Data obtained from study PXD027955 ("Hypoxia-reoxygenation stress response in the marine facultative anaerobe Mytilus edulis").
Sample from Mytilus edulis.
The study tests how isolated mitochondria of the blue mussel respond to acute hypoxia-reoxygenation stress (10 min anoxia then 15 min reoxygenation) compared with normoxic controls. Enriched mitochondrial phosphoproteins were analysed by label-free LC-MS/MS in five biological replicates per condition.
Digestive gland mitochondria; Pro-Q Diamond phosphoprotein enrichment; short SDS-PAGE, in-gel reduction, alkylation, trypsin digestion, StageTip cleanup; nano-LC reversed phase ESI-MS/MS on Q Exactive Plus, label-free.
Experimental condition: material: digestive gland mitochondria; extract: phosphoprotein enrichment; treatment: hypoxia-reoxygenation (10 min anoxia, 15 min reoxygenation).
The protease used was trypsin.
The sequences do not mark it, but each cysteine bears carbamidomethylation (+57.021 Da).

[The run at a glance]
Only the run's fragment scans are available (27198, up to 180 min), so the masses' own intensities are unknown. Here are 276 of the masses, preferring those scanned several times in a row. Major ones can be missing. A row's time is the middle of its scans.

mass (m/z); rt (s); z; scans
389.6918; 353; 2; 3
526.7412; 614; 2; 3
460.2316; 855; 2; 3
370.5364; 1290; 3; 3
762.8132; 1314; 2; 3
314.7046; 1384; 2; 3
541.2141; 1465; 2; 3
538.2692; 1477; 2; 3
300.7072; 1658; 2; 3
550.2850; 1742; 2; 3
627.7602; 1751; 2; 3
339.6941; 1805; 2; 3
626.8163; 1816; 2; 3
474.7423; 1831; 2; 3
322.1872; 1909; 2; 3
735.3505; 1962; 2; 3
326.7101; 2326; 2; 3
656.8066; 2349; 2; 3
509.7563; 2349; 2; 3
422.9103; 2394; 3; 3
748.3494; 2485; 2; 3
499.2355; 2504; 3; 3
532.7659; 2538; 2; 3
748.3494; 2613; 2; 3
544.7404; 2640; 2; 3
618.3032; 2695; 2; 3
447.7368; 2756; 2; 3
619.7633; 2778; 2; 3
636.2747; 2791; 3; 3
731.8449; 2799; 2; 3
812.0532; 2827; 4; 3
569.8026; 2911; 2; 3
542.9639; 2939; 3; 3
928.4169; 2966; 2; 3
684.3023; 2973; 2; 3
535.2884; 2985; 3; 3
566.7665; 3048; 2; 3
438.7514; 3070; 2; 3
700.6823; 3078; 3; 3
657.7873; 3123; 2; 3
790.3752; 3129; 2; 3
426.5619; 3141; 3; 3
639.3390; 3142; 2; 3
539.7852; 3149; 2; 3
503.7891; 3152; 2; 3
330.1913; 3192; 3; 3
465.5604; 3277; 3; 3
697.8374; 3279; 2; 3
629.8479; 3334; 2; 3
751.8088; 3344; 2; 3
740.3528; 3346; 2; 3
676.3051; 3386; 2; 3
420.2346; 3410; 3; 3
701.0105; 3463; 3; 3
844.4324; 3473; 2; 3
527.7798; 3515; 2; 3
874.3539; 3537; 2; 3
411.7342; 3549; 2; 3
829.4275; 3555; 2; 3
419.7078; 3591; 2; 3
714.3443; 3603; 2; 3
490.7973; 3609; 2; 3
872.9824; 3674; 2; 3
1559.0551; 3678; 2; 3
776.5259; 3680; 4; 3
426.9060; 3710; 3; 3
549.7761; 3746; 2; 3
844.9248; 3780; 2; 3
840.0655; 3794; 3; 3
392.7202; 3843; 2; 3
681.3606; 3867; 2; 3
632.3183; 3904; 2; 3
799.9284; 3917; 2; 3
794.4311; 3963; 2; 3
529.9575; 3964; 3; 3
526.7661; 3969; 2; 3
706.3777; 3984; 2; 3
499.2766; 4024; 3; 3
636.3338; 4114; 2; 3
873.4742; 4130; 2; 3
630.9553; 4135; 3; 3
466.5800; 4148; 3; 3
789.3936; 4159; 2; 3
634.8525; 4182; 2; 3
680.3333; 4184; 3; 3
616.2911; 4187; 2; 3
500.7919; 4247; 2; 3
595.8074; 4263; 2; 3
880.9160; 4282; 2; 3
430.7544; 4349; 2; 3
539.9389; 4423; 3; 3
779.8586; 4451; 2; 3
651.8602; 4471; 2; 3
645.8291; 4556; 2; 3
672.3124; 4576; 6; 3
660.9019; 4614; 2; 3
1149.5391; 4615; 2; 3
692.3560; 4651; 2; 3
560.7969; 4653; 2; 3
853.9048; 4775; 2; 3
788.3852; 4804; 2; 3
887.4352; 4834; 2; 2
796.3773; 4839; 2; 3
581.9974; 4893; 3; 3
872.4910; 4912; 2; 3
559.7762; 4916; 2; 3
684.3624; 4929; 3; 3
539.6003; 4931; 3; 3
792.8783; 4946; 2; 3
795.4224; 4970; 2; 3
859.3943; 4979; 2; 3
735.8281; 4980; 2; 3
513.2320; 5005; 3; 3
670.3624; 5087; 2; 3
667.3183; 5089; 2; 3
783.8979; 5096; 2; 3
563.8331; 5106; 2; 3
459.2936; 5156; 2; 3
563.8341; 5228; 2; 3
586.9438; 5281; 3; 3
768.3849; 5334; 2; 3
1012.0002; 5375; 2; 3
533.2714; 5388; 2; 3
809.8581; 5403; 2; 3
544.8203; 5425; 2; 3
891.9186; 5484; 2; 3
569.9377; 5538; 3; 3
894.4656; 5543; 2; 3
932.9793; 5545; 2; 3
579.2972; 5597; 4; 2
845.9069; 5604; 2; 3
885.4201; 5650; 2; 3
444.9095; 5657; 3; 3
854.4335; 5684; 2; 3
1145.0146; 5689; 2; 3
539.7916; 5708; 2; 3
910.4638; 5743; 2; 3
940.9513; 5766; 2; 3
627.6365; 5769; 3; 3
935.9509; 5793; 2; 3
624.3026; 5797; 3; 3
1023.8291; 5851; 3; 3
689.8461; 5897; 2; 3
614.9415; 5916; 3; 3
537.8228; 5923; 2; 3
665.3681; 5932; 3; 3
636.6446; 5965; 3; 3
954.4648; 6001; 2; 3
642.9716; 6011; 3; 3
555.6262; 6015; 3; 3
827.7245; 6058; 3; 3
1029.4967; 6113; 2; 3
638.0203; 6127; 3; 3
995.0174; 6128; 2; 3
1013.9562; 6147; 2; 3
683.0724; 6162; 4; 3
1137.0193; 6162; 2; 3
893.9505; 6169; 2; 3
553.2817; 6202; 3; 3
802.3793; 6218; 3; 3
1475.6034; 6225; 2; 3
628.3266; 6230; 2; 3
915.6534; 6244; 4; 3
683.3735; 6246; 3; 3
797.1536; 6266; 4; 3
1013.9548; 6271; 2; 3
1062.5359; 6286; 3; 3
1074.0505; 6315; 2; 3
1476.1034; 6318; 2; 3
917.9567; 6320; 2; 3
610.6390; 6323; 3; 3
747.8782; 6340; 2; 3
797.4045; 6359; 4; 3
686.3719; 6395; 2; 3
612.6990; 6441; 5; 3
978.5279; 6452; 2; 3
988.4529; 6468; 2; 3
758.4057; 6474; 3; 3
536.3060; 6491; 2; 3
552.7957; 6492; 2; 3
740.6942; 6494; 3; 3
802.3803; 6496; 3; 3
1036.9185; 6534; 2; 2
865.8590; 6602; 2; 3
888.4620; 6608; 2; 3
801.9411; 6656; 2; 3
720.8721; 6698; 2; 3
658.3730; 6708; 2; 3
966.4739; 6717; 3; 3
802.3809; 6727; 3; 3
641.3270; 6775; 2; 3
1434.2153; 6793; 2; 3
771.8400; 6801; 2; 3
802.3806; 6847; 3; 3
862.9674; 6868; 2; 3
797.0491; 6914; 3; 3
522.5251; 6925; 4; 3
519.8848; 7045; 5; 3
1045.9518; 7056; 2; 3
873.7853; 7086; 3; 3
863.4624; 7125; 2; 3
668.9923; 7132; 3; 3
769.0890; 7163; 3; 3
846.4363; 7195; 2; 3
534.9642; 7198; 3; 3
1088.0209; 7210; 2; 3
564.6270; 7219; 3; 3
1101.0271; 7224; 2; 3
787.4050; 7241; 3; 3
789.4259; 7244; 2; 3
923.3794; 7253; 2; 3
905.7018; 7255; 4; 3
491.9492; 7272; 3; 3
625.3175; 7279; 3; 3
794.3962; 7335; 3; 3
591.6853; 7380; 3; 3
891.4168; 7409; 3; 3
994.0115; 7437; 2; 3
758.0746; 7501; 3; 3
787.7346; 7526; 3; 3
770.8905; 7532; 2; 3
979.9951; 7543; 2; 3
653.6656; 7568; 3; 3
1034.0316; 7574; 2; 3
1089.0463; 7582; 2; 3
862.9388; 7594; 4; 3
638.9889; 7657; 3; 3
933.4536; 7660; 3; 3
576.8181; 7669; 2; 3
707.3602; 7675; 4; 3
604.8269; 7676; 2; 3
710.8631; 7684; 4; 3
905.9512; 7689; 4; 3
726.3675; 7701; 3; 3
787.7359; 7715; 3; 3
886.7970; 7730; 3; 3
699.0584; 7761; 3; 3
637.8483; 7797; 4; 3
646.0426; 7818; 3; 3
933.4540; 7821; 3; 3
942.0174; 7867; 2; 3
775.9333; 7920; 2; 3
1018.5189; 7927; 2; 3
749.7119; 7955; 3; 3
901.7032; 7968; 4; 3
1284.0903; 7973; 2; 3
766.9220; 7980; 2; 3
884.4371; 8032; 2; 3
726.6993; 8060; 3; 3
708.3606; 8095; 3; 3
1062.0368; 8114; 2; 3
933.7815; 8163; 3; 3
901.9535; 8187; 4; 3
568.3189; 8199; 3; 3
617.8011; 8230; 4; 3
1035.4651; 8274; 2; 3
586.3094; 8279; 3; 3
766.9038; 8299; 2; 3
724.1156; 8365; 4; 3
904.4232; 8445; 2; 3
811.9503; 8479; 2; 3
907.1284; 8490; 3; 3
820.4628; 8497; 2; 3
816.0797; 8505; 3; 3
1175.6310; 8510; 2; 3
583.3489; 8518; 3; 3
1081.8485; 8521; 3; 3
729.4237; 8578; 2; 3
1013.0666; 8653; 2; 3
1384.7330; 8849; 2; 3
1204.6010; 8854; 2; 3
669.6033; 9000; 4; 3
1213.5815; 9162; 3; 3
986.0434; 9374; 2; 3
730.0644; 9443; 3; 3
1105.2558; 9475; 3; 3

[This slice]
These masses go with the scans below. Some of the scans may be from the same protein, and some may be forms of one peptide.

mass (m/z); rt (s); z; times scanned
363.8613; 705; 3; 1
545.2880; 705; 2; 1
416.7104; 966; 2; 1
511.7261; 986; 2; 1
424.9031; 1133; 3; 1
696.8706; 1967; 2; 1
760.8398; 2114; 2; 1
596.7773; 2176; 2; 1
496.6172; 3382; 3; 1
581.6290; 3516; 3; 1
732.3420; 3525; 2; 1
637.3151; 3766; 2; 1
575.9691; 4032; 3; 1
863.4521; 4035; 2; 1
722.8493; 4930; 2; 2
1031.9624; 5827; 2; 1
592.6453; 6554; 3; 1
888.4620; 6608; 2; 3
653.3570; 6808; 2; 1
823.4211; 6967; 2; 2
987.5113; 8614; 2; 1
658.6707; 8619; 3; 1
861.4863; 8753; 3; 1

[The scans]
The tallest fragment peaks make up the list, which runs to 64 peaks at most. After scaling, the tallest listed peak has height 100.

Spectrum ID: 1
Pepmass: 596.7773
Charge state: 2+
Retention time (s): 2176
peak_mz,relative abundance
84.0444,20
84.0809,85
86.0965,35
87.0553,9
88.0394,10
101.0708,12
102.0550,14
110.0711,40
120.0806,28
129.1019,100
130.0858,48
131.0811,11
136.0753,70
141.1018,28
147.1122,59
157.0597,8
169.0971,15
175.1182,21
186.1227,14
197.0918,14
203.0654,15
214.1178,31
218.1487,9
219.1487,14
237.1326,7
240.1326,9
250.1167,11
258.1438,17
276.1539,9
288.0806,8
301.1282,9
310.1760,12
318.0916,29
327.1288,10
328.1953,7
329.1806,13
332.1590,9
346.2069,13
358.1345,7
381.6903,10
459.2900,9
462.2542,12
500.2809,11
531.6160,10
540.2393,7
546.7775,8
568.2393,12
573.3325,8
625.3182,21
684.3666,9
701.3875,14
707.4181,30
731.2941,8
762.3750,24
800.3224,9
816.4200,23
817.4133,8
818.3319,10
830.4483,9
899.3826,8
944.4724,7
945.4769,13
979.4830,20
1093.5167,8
Top hit: SDDIHYSVEK (confidence 99%)
Ions assigned: y1-H2O (129.1019), imm. K-NH3 (84.0809), imm. Y (136.0753), y1 (147.1122), y1-NH3 (130.0858), imm. H (110.0711), imm. L/I (86.0965), b3 (318.0916), y6 (762.3750), y5 (625.3182), imm. E-H2O (84.0444), y2-H2O (258.1438), b2 (203.0654), imm. E (102.0550), y4 (462.2542), b5 (568.2393), imm. D (88.0394), b7 (818.3319), y6(2+) (381.6903), y2 (276.1539), b7-H2O (800.3224), b6 (731.2941), b8-H2O (899.3826), a5 (540.2393)
Likely interfering peptide: VNYDQNIQAK (2+), giving b2 (214.1178), y2 (218.1487), y3 (346.2069), y4 (459.2900), y5 (573.3325), y6 (701.3875), y7 (816.4200), y8 (979.4830), y9 (1093.5167)

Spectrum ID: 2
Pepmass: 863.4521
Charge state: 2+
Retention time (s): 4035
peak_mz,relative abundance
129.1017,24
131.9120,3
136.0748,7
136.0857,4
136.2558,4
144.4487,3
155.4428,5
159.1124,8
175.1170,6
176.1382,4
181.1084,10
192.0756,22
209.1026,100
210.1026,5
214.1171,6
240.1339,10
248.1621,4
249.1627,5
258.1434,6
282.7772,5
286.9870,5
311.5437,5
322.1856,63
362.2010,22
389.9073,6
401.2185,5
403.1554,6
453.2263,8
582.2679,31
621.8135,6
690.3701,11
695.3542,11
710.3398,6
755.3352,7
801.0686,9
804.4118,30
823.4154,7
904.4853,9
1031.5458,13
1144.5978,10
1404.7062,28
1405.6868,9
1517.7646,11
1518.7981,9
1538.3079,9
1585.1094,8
Top hit: AHIMEIQVNGGTISQK (confidence 99%)
Ions assigned: b2 (209.1026), b3 (322.1856), b5 (582.2679), y8 (804.4118), y13 (1404.7062), y1-H2O (129.1017), y3 (362.2010), y10 (1031.5458), b6 (695.3542), y7 (690.3701), a2 (181.1084), b4 (453.2263), b7 (823.4154), y2-NH3 (258.1434), int(VN) (214.1171)

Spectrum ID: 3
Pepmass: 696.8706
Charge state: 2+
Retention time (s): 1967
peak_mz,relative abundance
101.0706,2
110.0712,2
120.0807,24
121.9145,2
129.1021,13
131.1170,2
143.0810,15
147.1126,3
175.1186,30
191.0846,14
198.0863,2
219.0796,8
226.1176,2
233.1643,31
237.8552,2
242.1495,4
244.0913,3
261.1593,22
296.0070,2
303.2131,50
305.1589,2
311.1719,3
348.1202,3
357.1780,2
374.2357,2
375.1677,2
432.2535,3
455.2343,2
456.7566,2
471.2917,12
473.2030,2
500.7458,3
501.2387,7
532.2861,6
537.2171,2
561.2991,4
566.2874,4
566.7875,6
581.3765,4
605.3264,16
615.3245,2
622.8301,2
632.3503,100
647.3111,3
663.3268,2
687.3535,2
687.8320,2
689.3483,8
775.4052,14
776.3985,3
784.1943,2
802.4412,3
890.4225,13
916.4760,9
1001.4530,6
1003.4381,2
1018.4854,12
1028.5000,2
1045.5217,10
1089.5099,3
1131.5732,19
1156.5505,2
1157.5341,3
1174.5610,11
Top hit: no confident match

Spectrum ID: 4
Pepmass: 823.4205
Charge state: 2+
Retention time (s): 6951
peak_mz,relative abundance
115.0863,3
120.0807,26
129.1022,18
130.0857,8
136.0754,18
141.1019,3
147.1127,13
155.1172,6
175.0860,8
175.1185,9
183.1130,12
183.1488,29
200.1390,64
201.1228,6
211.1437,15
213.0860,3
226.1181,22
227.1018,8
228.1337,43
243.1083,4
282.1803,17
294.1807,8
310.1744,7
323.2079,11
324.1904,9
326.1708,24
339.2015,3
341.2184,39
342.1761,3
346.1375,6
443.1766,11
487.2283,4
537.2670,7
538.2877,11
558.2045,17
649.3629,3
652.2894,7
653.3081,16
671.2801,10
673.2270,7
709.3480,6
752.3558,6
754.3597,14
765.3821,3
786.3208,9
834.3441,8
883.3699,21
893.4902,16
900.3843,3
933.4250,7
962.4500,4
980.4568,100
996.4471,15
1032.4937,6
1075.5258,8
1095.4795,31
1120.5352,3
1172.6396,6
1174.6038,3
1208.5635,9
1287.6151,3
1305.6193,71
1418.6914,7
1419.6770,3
Top hit: no peptide assigned

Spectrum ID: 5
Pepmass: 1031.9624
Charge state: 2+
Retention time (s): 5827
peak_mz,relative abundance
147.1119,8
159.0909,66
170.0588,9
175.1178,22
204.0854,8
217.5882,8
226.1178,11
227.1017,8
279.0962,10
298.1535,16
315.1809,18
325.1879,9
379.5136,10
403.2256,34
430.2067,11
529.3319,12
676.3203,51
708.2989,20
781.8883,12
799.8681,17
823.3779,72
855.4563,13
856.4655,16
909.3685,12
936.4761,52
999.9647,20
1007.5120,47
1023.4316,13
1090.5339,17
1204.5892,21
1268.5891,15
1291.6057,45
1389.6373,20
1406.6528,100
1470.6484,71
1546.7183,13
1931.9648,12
Top hit: YDWKDSNM[+15.9949]ALFGTDVER (confidence 99%)
Ions assigned: y13-CH4SO (1406.6528), y13 (1470.6484), imm. W (159.0909), y8 (936.4761), y6 (676.3203), y9 (1007.5120), y3 (403.2256), y1 (175.1178), y11-CH4SO (1204.5892), b5 (708.2989), p-CH4SO(2+) (999.9647), int(WK) (315.1809), y14(2+) (799.8681), y11 (1268.5891), p-NH3(2+) (1023.4316), b7 (909.3685), int(DWK) (430.2067), b2 (279.0962)

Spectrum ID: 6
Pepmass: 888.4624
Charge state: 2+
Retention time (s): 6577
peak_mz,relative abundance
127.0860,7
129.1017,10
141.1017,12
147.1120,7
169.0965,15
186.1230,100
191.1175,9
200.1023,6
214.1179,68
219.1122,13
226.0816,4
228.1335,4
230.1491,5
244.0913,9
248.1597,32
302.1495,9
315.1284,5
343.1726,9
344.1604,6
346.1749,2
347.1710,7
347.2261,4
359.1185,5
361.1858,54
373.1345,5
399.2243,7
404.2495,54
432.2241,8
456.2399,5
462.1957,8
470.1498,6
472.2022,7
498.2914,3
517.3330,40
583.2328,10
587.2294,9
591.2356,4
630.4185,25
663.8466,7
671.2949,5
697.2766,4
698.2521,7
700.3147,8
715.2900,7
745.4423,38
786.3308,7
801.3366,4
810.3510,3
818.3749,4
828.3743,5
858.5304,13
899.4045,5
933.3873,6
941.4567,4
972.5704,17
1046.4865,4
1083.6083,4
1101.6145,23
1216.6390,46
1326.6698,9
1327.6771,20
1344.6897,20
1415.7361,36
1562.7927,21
Top hit: NVFAQDENIDIIGVTK (confidence 99%)
Ions assigned: a2 (186.1230), b2 (214.1179), b3 (361.1858), y4 (404.2495), y11 (1216.6390), y5 (517.3330), y7 (745.4423), y13 (1415.7361), y2 (248.1597), y6 (630.4185), y10 (1101.6145), y14 (1562.7927), y12-NH3 (1327.6771), y12 (1344.6897), y9 (972.5704), y8 (858.5304), int(FA) (219.1122), y1-H2O (129.1017), int(FA-CO) (191.1175), b3-H2O (343.1726), int(QD) (244.0913), b4 (432.2241), int(FAQD) (462.1957), b7-H2O (786.3308), int(FAQ) (347.1710), int(DIIG) (399.2243), y12-H2O(2+) (663.8466), y1 (147.1120), int(DENI) (472.2022), int(AQ) (200.1023), b3-NH3 (344.1604), int(AQD) (315.1284), int(DEN) (359.1185), int(QDE) (373.1345), y2-H2O (230.1491), y10-H2O (1083.6083), int(NI) (228.1335), y3 (347.2261)

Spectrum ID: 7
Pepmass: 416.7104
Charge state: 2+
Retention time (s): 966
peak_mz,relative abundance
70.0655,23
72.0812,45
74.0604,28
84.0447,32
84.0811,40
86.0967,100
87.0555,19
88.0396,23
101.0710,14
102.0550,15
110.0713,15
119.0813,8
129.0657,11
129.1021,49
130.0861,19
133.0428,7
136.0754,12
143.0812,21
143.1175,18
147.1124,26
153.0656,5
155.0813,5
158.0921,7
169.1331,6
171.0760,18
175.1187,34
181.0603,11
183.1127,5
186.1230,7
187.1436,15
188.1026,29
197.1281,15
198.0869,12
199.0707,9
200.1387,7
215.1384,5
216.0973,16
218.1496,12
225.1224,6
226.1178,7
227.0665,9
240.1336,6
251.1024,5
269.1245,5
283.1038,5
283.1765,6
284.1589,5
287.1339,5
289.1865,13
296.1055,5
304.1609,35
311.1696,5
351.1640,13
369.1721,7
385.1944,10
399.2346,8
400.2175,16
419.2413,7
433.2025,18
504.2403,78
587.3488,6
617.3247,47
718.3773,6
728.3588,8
Top hit: QSLAEER (confidence 99%)
Ions assigned: imm. L/I (86.0967), y4 (504.2403), y5 (617.3247), y2 (304.1609), y1 (175.1187), imm. E-H2O (84.0447), a2 (188.1026), y3 (433.2025), b2 (216.0973), b4 (400.2175), imm. E (102.0550), a1 (101.0710), b2-H2O (198.0869), b2-NH3 (199.0707), y1-NH3 (158.0921), y2-NH3 (287.1339), b3-H2O (311.1696)

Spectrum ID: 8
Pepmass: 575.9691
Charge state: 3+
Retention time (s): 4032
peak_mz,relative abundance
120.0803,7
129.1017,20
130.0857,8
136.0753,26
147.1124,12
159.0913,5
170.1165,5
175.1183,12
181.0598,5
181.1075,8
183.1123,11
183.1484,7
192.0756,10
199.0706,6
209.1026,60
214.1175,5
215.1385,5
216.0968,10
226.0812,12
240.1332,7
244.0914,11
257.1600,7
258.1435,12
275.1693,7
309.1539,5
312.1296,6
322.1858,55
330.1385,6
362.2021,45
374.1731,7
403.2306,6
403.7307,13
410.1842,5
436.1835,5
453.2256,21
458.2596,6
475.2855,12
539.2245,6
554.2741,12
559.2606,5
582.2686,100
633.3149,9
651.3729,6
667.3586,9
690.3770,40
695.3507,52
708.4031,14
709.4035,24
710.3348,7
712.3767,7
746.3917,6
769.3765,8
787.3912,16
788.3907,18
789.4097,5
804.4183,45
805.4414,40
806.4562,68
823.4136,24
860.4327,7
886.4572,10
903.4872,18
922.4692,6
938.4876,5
Same neutral mass as scan 2, at another charge and at about the same time. Shared peaks include that scan's b3, b4, b5, b6, b7, y3, y7 and y8.
Top hit: AHIMEIQVNGGTISQK (confidence 99%)
Ions assigned: b5 (582.2686), b2 (209.1026), b3 (322.1858), b6 (695.3507), y8 (804.4183), y3 (362.2021), y7 (690.3770), b7 (823.4136), b4 (453.2256), y1-H2O (129.1017), y9 (903.4872), y8-NH3 (787.3912), y1 (147.1124), a5 (554.2741), y4 (475.2855), y2-NH3 (258.1435), int(SQ) (216.0968), y9-NH3 (886.4572), a6 (667.3586), y1-NH3 (130.0857), a2 (181.1075), y2-H2O (257.1600), y2 (275.1693), int(IME) (374.1731), int(NGGT) (330.1385), y4-NH3 (458.2596), int(TI) (215.1385), int(VN) (214.1175)

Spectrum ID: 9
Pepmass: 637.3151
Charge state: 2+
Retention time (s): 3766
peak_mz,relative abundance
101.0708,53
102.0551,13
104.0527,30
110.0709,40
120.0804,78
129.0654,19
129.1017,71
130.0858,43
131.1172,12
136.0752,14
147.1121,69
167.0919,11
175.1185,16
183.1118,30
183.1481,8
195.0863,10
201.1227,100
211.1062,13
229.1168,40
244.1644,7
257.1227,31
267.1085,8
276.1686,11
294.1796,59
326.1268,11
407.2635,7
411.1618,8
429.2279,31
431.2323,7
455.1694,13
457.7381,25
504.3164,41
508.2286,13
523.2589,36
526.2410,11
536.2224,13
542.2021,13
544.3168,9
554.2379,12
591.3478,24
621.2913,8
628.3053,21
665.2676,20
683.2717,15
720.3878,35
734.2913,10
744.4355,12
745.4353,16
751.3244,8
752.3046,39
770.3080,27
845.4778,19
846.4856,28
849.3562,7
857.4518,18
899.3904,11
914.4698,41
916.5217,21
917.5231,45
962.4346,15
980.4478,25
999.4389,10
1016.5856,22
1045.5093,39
Top hit: EVMGHESPLFK (confidence 99%)
Ions assigned: a2 (201.1227), imm. F (120.0804), y1-H2O (129.1017), y1 (147.1121), y2 (294.1796), y1-NH3 (130.0858), y4 (504.3164), y8 (914.4698), imm. H (110.0709), b2 (229.1168), y9 (1045.5093), b7-H2O (752.3046), y9(2+) (523.2589), y6 (720.3878), y7(2+) (429.2279), imm. M (104.0527), b7 (770.3080), b9 (980.4478), y8(2+) (457.7381), y5 (591.3478), p-H2O(2+) (628.3053), b6-H2O (665.2676), y7 (857.4518), b9-H2O (962.4346), b2-H2O (211.1062), b5-H2O (536.2224), a1 (102.0551), int(MGHE) (455.1694), b5 (554.2379), int(GH-CO) (167.0919), y2-H2O (276.1686), int(MGH) (326.1268), a5 (526.2410), int(GH) (195.0863), int(HE) (267.1085), int(GHES) (411.1618), b8-H2O (849.3562), y3 (407.2635)
Likely interfering peptide: GAQVATSLLQQR (2+), giving b2 (129.0654), y1 (175.1185), b3 (257.1227), y3 (431.2323), y4 (544.3168), y6 (744.4355), y7 (845.4778), y8 (916.5217)

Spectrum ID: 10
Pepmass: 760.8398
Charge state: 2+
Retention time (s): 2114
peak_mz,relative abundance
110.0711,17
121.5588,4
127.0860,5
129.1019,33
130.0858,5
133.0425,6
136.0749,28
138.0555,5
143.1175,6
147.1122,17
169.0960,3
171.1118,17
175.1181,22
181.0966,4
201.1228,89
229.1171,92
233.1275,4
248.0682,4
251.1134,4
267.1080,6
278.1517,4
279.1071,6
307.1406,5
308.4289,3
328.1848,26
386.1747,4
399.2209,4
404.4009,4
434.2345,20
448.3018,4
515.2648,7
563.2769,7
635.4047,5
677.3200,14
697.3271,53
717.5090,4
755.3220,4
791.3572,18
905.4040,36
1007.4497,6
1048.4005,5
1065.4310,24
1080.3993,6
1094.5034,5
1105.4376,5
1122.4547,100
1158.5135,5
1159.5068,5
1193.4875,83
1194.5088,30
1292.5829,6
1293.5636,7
Top hit: DIVAGCNNNESTAR (confidence 99%)
Ions assigned: y10 (1122.4547), b2 (229.1171), a2 (201.1228), y11 (1193.4875), y8 (905.4040), b3 (328.1848), y9 (1065.4310), y1 (175.1181), y4 (434.2345), y7 (791.3572), int(VA) (171.1118), y6 (677.3200), y5 (563.2769), int(VA-CO) (143.1175), imm. C(cam) (133.0425), y9-NH3 (1048.4005), y10-NH3 (1105.4376), b4 (399.2209)

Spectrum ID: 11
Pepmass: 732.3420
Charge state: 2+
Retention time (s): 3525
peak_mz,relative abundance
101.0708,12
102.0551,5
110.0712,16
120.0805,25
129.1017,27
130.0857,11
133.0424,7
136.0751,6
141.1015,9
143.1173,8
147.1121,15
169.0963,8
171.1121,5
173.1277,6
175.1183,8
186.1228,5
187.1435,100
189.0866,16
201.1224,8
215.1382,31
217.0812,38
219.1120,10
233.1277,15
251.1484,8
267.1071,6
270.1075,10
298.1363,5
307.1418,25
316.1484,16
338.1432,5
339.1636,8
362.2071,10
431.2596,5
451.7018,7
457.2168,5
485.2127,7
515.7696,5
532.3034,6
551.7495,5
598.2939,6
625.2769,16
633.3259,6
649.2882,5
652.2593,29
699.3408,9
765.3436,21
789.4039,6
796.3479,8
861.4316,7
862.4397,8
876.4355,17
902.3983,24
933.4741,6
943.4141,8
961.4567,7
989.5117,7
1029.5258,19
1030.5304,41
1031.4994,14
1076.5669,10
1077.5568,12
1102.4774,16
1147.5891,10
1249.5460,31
Top hit: TIFAEHLSEECK (confidence 99%)
Ions assigned: a2 (187.1435), int(SE) (217.0812), y10 (1249.5460), b2 (215.1382), y5 (652.2593), y1-H2O (129.1017), y2 (307.1418), imm. F (120.0805), y7 (902.3983), y6 (765.3436), y10(2+) (625.2769), int(SE-CO) (189.0866), imm. H (110.0712), y9 (1102.4774), y1 (147.1121), y1-NH3 (130.0857), int(FA) (219.1120), b3 (362.2071), b6 (699.3408), int(LS) (201.1224), int(HL) (251.1484), imm. C(cam) (133.0424), y7(2+) (451.7018), int(FAEH) (485.2127), int(EH) (267.1071), int(LS-CO) (173.1277), imm. E (102.0551), int(AEH) (338.1432)

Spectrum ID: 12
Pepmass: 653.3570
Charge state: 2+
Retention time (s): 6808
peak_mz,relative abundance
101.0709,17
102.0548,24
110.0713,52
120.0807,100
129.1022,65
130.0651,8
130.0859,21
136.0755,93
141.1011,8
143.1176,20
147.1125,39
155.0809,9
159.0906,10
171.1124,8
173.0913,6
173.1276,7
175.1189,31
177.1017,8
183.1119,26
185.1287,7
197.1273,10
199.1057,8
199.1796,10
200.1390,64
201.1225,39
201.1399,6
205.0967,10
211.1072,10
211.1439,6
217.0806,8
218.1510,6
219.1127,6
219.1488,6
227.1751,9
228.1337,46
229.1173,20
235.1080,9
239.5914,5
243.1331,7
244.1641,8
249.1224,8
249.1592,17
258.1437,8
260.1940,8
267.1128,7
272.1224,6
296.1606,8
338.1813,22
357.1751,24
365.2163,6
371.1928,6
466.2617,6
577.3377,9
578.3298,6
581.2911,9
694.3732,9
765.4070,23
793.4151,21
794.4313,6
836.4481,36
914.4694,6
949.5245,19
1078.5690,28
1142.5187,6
Top hit: NLELAALDTFAK (confidence 99%)
Ions assigned: imm. F (120.0807), y1-H2O (129.1022), a2 (200.1390), b2 (228.1337), y1 (147.1125), y2-NH3 (201.1225), y8 (836.4481), y10 (1078.5690), imm. E (102.0548), b3 (357.1751), y7 (765.4070), y1-NH3 (130.0859), int(LD) (229.1173), y9 (949.5245), b2-NH3 (211.1072), y5 (581.2911), y6 (694.3732), int(DT) (217.0806), int(TF) (249.1224), int(LE) (243.1331), int(LA) (185.1287), int(AALD) (371.1928), int(FA) (219.1127), y4 (466.2617), y3 (365.2163), y2 (218.1510), a2 M+1 (201.1399)

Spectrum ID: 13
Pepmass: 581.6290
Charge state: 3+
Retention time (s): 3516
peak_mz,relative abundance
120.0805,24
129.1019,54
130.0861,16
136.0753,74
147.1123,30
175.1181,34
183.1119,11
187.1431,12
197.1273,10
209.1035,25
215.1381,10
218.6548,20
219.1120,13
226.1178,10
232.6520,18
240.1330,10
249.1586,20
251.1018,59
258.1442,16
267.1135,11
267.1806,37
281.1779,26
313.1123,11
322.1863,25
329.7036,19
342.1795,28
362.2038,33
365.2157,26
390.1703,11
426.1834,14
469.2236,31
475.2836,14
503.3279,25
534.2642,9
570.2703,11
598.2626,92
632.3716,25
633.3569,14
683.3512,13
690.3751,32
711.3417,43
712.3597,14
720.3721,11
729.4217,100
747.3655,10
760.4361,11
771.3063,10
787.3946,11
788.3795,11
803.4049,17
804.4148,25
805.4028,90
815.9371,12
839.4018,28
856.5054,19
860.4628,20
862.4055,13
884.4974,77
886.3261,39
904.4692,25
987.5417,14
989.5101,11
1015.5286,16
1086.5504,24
Compared with scan 2, the neutral mass is about 16.98 Da heavier. Shared peaks include that scan's b2, b3, y3 and y7.
Top hit: AHIM[+15.9949]EIQVN[+0.9840]GGTISQK (confidence 99%)
Ions assigned: b5 (598.2626), y8 (805.4028), y1-H2O (129.1019), b6 (711.3417), y3 (362.2038), y7 (690.3751), b4 (469.2236), y1 (147.1123), b7 (839.4018), b3 (322.1863), y9 (904.4692), b2 (209.1035), y1-NH3 (130.0861), y2-NH3 (258.1442), y4 (475.2836), y6 (633.3569), a6 (683.3512), a5 (570.2703), y8-H2O (787.3946), y8-NH3 (788.3795), int(IM[+15.9949]E) (390.1703), b5-CH4SO (534.2642)

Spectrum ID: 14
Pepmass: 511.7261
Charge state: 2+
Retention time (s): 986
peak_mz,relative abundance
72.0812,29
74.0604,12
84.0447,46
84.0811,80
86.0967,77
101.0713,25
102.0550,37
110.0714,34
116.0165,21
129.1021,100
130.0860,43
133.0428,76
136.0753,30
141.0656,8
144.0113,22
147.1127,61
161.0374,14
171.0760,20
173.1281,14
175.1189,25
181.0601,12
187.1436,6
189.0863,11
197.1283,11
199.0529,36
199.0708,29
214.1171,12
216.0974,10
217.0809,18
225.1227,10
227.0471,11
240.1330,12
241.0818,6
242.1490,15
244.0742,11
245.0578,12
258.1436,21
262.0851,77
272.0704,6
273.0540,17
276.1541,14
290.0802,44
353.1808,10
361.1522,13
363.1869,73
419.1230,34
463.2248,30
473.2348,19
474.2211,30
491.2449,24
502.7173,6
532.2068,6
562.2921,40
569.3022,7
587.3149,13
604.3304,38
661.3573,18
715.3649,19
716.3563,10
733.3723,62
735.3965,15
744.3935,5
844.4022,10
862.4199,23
Top hit: CEELQSEK (confidence 99%)
Ions assigned: y1-H2O (129.1021), imm. K-NH3 (84.0811), imm. L/I (86.0967), a2 (262.0851), a1 (133.0428), y3 (363.1869), y6 (733.3723), y1 (147.1127), imm. E-H2O (84.0447), b2 (290.0802), y1-NH3 (130.0860), y5 (604.3304), imm. E (102.0550), b3 (419.1230), y4-NH3 (474.2211), int(SE-H2O) (199.0708), imm. Q (101.0713), y4 (491.2449), y7 (862.4199), y2-H2O (258.1436), y4-H2O (473.2348), y6-H2O (715.3649), int(SE) (217.0809), int(LQ) (242.1490), y2 (276.1541), int(SE-CO) (189.0863), y7-H2O (844.4022), int(QS) (216.0974), b4 (532.2068), p-H2O(2+) (502.7173), b2-H2O (272.0704)

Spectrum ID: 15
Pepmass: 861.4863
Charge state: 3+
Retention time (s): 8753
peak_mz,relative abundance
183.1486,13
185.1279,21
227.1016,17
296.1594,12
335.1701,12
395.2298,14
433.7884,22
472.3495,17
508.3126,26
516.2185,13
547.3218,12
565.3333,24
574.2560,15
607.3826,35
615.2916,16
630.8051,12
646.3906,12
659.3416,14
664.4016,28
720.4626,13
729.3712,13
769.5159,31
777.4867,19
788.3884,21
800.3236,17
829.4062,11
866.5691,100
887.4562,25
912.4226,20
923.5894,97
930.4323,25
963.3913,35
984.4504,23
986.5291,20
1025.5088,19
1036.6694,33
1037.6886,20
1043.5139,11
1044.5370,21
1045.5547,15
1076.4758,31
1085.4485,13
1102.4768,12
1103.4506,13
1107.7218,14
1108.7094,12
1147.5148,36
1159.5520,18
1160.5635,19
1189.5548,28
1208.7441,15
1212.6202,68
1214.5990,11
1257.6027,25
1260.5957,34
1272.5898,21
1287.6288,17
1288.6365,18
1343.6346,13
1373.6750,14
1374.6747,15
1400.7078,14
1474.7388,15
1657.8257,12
Top hit: AIGDQNTFHYILTAIGPPTVLVIK with an M+1 precursor (confidence 90%)
Ions assigned: y8 (866.5691), y9 (923.5894), b10 (1147.5148), int(PPTVLV) (607.3826), b11 (1260.5957), y10 (1036.6694), y7 (769.5159), int(PPTVL) (508.3126), b9 (984.4504), y8(2+) (433.7884), b2 (185.1279), y4 (472.3495), y12 (1208.7441), b10(2+) (574.2560), b13 (1474.7388), b12 M+1 (1374.6747), int(PPTV) (395.2298), y11 (1107.7218), b12 (1373.6750), int(PPT) (296.1594), b11(2+) (630.8051)

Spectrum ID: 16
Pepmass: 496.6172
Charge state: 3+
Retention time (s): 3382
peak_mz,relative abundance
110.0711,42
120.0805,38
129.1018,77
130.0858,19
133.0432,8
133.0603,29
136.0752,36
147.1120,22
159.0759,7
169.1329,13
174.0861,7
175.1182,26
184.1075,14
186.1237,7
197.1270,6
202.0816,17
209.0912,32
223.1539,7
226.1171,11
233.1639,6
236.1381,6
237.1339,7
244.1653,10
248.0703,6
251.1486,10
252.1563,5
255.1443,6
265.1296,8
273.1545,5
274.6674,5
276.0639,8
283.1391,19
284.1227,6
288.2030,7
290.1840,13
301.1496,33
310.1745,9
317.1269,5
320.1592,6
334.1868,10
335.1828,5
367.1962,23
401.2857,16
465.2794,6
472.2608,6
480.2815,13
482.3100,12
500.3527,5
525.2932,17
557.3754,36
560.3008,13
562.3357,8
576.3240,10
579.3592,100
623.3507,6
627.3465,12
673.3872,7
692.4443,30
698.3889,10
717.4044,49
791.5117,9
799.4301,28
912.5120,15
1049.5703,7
Top hit: NKPVHLTAFIGYK (confidence 99%)
Ions assigned: y1-H2O (129.1018), imm. H (110.0711), imm. F (120.0805), imm. Y (136.0752), y7 (799.4301), y3 (367.1962), y1 (147.1120), y1-NH3 (130.0858), y9(2+) (525.2932), y8 (912.5120), y4 (480.2815), y5 (627.3465), b2-NH3 (226.1171), int(PVH) (334.1868), b5 (576.3240), y6 (698.3889), y2 (310.1745), y9 (1049.5703), y11(2+) (623.3507), int(TAF) (320.1592)

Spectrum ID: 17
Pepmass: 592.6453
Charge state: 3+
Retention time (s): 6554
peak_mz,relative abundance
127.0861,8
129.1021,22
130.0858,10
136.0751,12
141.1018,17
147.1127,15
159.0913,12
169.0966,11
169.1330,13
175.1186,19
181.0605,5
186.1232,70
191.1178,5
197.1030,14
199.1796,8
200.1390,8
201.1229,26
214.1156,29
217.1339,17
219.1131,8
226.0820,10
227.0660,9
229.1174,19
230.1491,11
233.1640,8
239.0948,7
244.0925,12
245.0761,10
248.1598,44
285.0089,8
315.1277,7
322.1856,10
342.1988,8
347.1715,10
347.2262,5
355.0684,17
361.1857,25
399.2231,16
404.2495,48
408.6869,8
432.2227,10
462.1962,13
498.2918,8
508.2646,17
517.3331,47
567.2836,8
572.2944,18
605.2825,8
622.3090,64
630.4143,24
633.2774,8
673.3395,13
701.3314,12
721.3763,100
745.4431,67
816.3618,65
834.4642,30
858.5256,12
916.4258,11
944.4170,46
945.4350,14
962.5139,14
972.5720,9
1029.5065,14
Same neutral mass as scan 6, at another charge and at about the same time. The peaks in common include that scan's y2, y3, y4, y5, y6, y7, y8 and y9.
Top hit: NVFAQDENIDIIGVTK (confidence 99%)
Ions assigned: a2 (186.1232), y7 (745.4431), y4 (404.2495), y5 (517.3331), y2 (248.1598), b2 (214.1156), b3 (361.1857), y6 (630.4143), y1-H2O (129.1021), int(DIIG) (399.2231), y1 (147.1127), int(FAQD) (462.1962), y8 (858.5256), y2-H2O (230.1491), y1-NH3 (130.0858), int(FAQ) (347.1715), b4 (432.2227), y9 (972.5720), int(IDI) (342.1988), int(AQD) (315.1277), y3 (347.2262)

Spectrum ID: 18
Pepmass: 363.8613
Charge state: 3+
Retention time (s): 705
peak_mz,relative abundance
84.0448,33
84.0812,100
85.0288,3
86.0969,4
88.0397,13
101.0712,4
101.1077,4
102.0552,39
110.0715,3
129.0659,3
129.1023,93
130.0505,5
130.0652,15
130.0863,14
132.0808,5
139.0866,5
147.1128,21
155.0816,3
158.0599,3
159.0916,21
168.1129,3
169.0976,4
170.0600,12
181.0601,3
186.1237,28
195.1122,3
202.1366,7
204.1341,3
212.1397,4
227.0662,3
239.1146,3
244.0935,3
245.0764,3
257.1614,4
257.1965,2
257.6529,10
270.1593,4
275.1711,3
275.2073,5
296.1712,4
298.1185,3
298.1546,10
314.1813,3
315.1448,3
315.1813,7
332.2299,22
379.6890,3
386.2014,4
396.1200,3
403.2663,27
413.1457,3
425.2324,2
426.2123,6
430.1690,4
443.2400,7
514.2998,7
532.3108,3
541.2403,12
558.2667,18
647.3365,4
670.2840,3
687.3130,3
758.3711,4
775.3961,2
Top hit: KWQDEAGKK (confidence 99%)
Ions assigned: imm. K-NH3 (84.0812), y1-H2O (129.1023), imm. E (102.0552), imm. E-H2O (84.0448), y4 (403.2663), y3 (332.2299), y1 (147.1128), imm. W (159.0916), b4 (558.2667), y1-NH3 (130.0863), imm. D (88.0397), b4-NH3 (541.2403), b2-NH3 (298.1546), y5-H2O(2+) (257.6529), b3 (443.2400), y4(2+) (202.1366), b2 (315.1813), y5-H2O (514.2998), b3-NH3 (426.2123), y2 (275.2073), y6 (647.3365), a1 (101.1077), int(AGK) (257.1614), y7-NH3 (758.3711), int(EAGK) (386.2014), imm. Q (101.0712), int(WQD) (430.1690), y5 (532.3108), b5 (687.3130), y7-NH3(2+) (379.6890), b5-NH3 (670.2840), y7 (775.3961), b3-H2O (425.2324), y2-H2O (257.1965)

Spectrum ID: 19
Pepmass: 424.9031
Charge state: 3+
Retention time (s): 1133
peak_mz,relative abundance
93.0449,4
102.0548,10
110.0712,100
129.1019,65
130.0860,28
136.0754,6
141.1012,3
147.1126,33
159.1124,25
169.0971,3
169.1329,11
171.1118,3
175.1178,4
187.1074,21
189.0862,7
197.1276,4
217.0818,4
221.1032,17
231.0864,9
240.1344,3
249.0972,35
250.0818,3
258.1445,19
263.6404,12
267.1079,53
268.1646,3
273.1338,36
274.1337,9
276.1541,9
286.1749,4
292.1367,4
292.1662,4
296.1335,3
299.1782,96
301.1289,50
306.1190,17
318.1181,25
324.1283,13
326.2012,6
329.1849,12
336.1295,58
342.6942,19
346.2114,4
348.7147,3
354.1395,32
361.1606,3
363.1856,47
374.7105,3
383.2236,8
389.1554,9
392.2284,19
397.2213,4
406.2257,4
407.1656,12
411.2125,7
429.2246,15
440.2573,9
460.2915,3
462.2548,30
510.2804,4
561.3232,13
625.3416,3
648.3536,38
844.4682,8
Top hit: HYKPVSVVSEK (confidence 99%)
Ions assigned: imm. H (110.0712), y1-H2O (129.1019), b2 (301.1289), y3 (363.1856), y6 (648.3536), a2 (273.1338), y1 (147.1126), y4 (462.2548), y1-NH3 (130.0860), int(VS-CO) (159.1124), int(VS) (187.1074), y2-H2O (258.1445), b3 (429.2246), y5 (561.3232), b4(2+) (263.6404), int(PV-CO) (169.1329), imm. E (102.0548), y2 (276.1541), y8 (844.4682), b3-H2O (411.2125), int(SE-CO) (189.0862), imm. Y (136.0754), b7-H2O(2+) (397.2213), int(VSV) (286.1749), int(PV) (197.1276), b7(2+) (406.2257), int(SE) (217.0818), int(YK) (292.1662), int(VSV-H2O) (268.1646), b5 (625.3416), int(VS-H2O) (169.0971)

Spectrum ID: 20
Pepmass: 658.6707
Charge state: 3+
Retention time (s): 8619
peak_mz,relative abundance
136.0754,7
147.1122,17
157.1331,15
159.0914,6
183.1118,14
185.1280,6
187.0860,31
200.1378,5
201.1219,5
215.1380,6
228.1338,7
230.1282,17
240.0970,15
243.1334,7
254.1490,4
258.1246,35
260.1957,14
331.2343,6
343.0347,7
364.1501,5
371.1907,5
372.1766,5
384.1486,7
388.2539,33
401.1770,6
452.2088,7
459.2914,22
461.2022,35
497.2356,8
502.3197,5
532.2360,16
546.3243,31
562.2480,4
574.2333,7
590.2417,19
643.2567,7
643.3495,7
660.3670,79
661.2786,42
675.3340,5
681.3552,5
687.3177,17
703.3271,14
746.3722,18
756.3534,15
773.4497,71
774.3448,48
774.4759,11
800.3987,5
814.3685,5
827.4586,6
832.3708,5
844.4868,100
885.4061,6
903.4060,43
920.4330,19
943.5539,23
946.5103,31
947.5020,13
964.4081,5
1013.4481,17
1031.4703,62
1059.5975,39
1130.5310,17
Top hit: APTFDELEQVALNSAGALK (confidence 90%)
Ions assigned: y9 (844.4868), y7 (660.3670), y8 (773.4497), b9 (1031.4703), b8 (903.4060), b6 (661.2786), int(PTFD) (461.2022), y4 (388.2539), y6 (546.3243), y10 (943.5539), y5 (459.2914), int(PTFDE) (590.2417), y1 (147.1122), b9-H2O (1013.4481), b10 (1130.5310), b5 (532.2360), b7-H2O (756.3534), int(AL-CO) (157.1331), y2 (260.1957), int(PTFDEL) (703.3271), int(QV) (228.1338), int(EL) (243.1334), y3 (331.2343), int(EL-CO) (215.1380), y9-NH3 (827.4586), int(AL) (185.1280), int(ELE) (372.1766), int(TFD) (364.1501), int(QV-CO) (200.1378), int(LEQ) (371.1907)

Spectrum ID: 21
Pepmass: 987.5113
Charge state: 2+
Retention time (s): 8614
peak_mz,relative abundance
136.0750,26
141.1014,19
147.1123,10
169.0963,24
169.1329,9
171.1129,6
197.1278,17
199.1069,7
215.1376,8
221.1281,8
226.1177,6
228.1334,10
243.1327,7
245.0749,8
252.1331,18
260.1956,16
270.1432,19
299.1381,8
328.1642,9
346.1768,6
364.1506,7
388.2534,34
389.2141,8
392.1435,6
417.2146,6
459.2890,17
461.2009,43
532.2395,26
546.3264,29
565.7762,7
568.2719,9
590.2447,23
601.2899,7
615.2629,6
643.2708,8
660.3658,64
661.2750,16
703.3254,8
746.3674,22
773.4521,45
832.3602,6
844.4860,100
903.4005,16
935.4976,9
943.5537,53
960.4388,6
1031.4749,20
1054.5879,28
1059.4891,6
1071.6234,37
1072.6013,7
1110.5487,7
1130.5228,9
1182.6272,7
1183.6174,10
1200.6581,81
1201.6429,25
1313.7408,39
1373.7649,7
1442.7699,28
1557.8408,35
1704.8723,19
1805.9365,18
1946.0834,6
The same neutral mass as scan 20, at another charge and at about the same time. Recurring here: that scan's y2, y4, y5, y6, y7, y8, y9 and y10.
Top hit: APTFDELEQVALNSAGALK (confidence 99%)
Ions assigned: y9 (844.4860), y12 (1200.6581), y7 (660.3658), y10 (943.5537), y8 (773.4521), int(PTFD) (461.2009), y13 (1313.7408), y11 (1071.6234), y15 (1557.8408), y4 (388.2534), y6 (546.3264), y11-NH3 (1054.5879), y14 (1442.7699), b5 (532.2395), b2 (169.0963), int(PTFDE) (590.2447), b9 (1031.4749), b3 (270.1432), a2 (141.1014), y16 (1704.8723), b3-H2O (252.1331), y17 (1805.9365), y5 (459.2890), y2 (260.1956), b8 (903.4005), b6 (661.2750), y1 (147.1123), y12-NH3 (1183.6174), int(QV) (228.1334), int(PTF-H2O) (328.1642), b10 (1130.5228), b6-H2O (643.2708), int(EL-CO) (215.1376), int(PTFDEL) (703.3254), a4 (389.2141), int(DE) (245.0749), y12-H2O (1182.6272), int(PT) (199.1069), int(TFD) (364.1506), int(EL) (243.1327), b4 (417.2146), int(PTF) (346.1768), int(FDE) (392.1435), int(VA) (171.1129)

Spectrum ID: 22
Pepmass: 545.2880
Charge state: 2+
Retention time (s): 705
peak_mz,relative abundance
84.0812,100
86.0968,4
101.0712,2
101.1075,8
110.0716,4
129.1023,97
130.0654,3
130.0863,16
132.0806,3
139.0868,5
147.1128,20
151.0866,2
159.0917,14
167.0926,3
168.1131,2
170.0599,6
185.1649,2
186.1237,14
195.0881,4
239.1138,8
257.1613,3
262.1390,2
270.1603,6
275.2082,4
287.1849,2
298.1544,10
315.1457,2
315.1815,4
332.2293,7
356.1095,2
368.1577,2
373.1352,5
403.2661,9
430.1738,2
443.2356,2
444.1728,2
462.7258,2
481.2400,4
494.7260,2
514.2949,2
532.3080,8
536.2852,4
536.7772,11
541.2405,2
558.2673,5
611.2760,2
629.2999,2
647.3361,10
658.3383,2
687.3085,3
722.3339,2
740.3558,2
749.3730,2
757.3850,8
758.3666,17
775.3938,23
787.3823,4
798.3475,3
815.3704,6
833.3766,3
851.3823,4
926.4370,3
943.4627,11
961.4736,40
The same neutral mass as scan 18, in a different charge state and at about the same time. The peaks in common include that scan's b5, y1, y2, y3, y4, y5, y6 and y7.
Top hit: KWQDEAGKK (confidence 99%)
Ions assigned: imm. K-NH3 (84.0812), y1-H2O (129.1023), y8 (961.4736), y7 (775.3938), y1 (147.1128), y7-NH3 (758.3666), y1-NH3 (130.0863), int(GK) (186.1237), imm. W (159.0917), p-NH3(2+) (536.7772), b8 (943.4627), y6 (647.3361), b2-NH3 (298.1544), y4 (403.2661), a1 (101.1075), y5 (532.3080), y7-H2O (757.3850), y3 (332.2293), b7 (815.3704), b4 (558.2673), int(QDE) (373.1352), b2 (315.1815), y2 (275.2082), p-H2O(2+) (536.2852), y8(2+) (481.2400), b7-NH3 (798.3475), b5 (687.3085), int(AGK) (257.1613), b8-NH3 (926.4370), int(QDEA) (444.1728), int(WQ) (315.1457), y5-H2O (514.2949), b3 (443.2356), imm. Q (101.0712), int(WQD) (430.1738), b4-NH3 (541.2405), a2 (287.1849)

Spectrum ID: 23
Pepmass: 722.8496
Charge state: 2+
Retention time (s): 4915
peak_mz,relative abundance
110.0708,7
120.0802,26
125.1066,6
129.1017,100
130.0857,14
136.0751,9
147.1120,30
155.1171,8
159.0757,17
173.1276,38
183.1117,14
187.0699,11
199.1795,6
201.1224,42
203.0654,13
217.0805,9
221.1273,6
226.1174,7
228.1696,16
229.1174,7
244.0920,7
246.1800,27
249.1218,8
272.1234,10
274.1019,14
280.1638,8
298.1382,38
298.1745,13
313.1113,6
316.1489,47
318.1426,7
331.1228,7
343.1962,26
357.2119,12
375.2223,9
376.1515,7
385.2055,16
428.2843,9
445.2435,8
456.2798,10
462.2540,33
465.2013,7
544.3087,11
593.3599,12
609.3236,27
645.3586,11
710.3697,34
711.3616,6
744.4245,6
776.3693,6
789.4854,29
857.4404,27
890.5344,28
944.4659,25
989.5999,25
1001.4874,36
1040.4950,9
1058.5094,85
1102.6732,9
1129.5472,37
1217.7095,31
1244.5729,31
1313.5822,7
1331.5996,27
Top hit: LSDAGGSFTFSEVK (confidence 99%)
Ions assigned: y1-H2O (129.1017), y10 (1058.5094), b3 (316.1489), b2 (201.1224), a2 (173.1276), b3-H2O (298.1382), y11 (1129.5472), y9 (1001.4874), y6 (710.3697), y4 (462.2540), y12 (1244.5729), y1 (147.1120), y5 (609.3236), y13 (1331.5996), y7 (857.4404), y2 (246.1800), imm. F (120.0802), y8 (944.4659), int(DA-CO) (159.0757), int(SDA) (274.1019), b2-H2O (183.1117), y1-NH3 (130.0857), int(SD) (203.0654), y3-H2O (357.2119), int(DA) (187.0699), y3 (375.2223), int(SE) (217.0805), y10-H2O (1040.4950), int(FT) (249.1218), int(EV) (229.1174), int(DAG) (244.0920), int(SDAG) (331.1228), int(FT-CO) (221.1273)
Likely interfering peptide: VKDIVTPVTFVVK (2+), giving b2 (228.1696), b3 (343.1962), b4 (456.2798), y5 (593.3599), y7 (789.4854), y8 (890.5344), y9 (989.5999), y11 (1217.7095)

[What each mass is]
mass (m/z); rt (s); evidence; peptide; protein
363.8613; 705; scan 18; KWQDEAGKK; RP-L3e (A0A8S3S6J4)
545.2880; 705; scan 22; KWQDEAGKK; RP-L3e (A0A8S3S6J4)
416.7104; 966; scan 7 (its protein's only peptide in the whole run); QSLAEER; Calponin-homology (CH) domain-containing protein (A0A8S3U344) (rests on one peptide)
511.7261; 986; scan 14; CEELQSEK; Uncharacterized protein (A0A8S3TYV0)
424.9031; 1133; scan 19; HYKPVSVVSEK; Actin-modulator (A0A8S3QXW2)
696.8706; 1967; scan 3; unassigned; -
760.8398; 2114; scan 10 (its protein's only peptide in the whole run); DIVAGCNNNESTAR; CUE domain-containing protein (A0A8S3TN77) (rests on one peptide)
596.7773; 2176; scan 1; SDDIHYSVEK; Uncharacterized protein (A0A8S3TYV0)
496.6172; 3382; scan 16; NKPVHLTAFIGYK; RP-L3e (A0A8S3S6J4)
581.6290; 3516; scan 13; AHIM[+15.9949]EIQVN[+0.9840]GGTISQK; RP-L3e (A0A8S3S6J4)
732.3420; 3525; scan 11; TIFAEHLSEECK; RP-L3e (A0A8S3S6J4)
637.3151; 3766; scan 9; EVMGHESPLFK; Actin-modulator (A0A8S3QXW2)
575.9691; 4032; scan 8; AHIMEIQVNGGTISQK; RP-L3e (A0A8S3S6J4)
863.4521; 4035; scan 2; AHIMEIQVNGGTISQK; RP-L3e (A0A8S3S6J4)
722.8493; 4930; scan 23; LSDAGGSFTFSEVK; Actin-modulator (A0A8S3QXW2)
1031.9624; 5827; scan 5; YDWKDSNM[+15.9949]ALFGTDVER; Actin-modulator (A0A8S3QXW2)
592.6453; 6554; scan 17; NVFAQDENIDIIGVTK; RP-L3e (A0A8S3S6J4)
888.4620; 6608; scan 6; NVFAQDENIDIIGVTK; RP-L3e (A0A8S3S6J4)
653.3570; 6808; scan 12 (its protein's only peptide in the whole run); NLELAALDTFAK; PLG (A0A8S3V2C5) (rests on one peptide)
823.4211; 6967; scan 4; unassigned; -
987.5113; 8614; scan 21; APTFDELEQVALNSAGALK; Uncharacterized protein (A0A8S3TYV0)
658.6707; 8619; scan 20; APTFDELEQVALNSAGALK; Uncharacterized protein (A0A8S3TYV0)
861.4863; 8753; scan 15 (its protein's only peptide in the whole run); AIGDQNTFHYILTAIGPPTVLVIK with an M+1 precursor; Lysosomal protein NCU-G1 (A0A8S3T7Z5) (rests on one peptide)

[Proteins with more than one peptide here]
- Scans 1, 14, 20 and 21: 3 peptides of Uncharacterized protein (MEDL_48881, A0A8S3TYV0). These scans cover residues 53-71, 210-217 and 483-492 of its 826 residues.
- Scans 2, 6, 8, 11, 13, 16, 17, 18 and 22: 5 peptides of RP-L3e (MEDL_31145, A0A8S3S6J4). These scans cover residues 38-50, 104-115, 136-144, 178-193 and 209-224 of its 403 residues.
- Scans 5, 9, 19 and 23: 4 peptides of Actin-modulator (MEDL_13851, A0A8S3QXW2). These scans cover residues 10-26, 130-140, 316-329 and 382-392 of its 404 residues.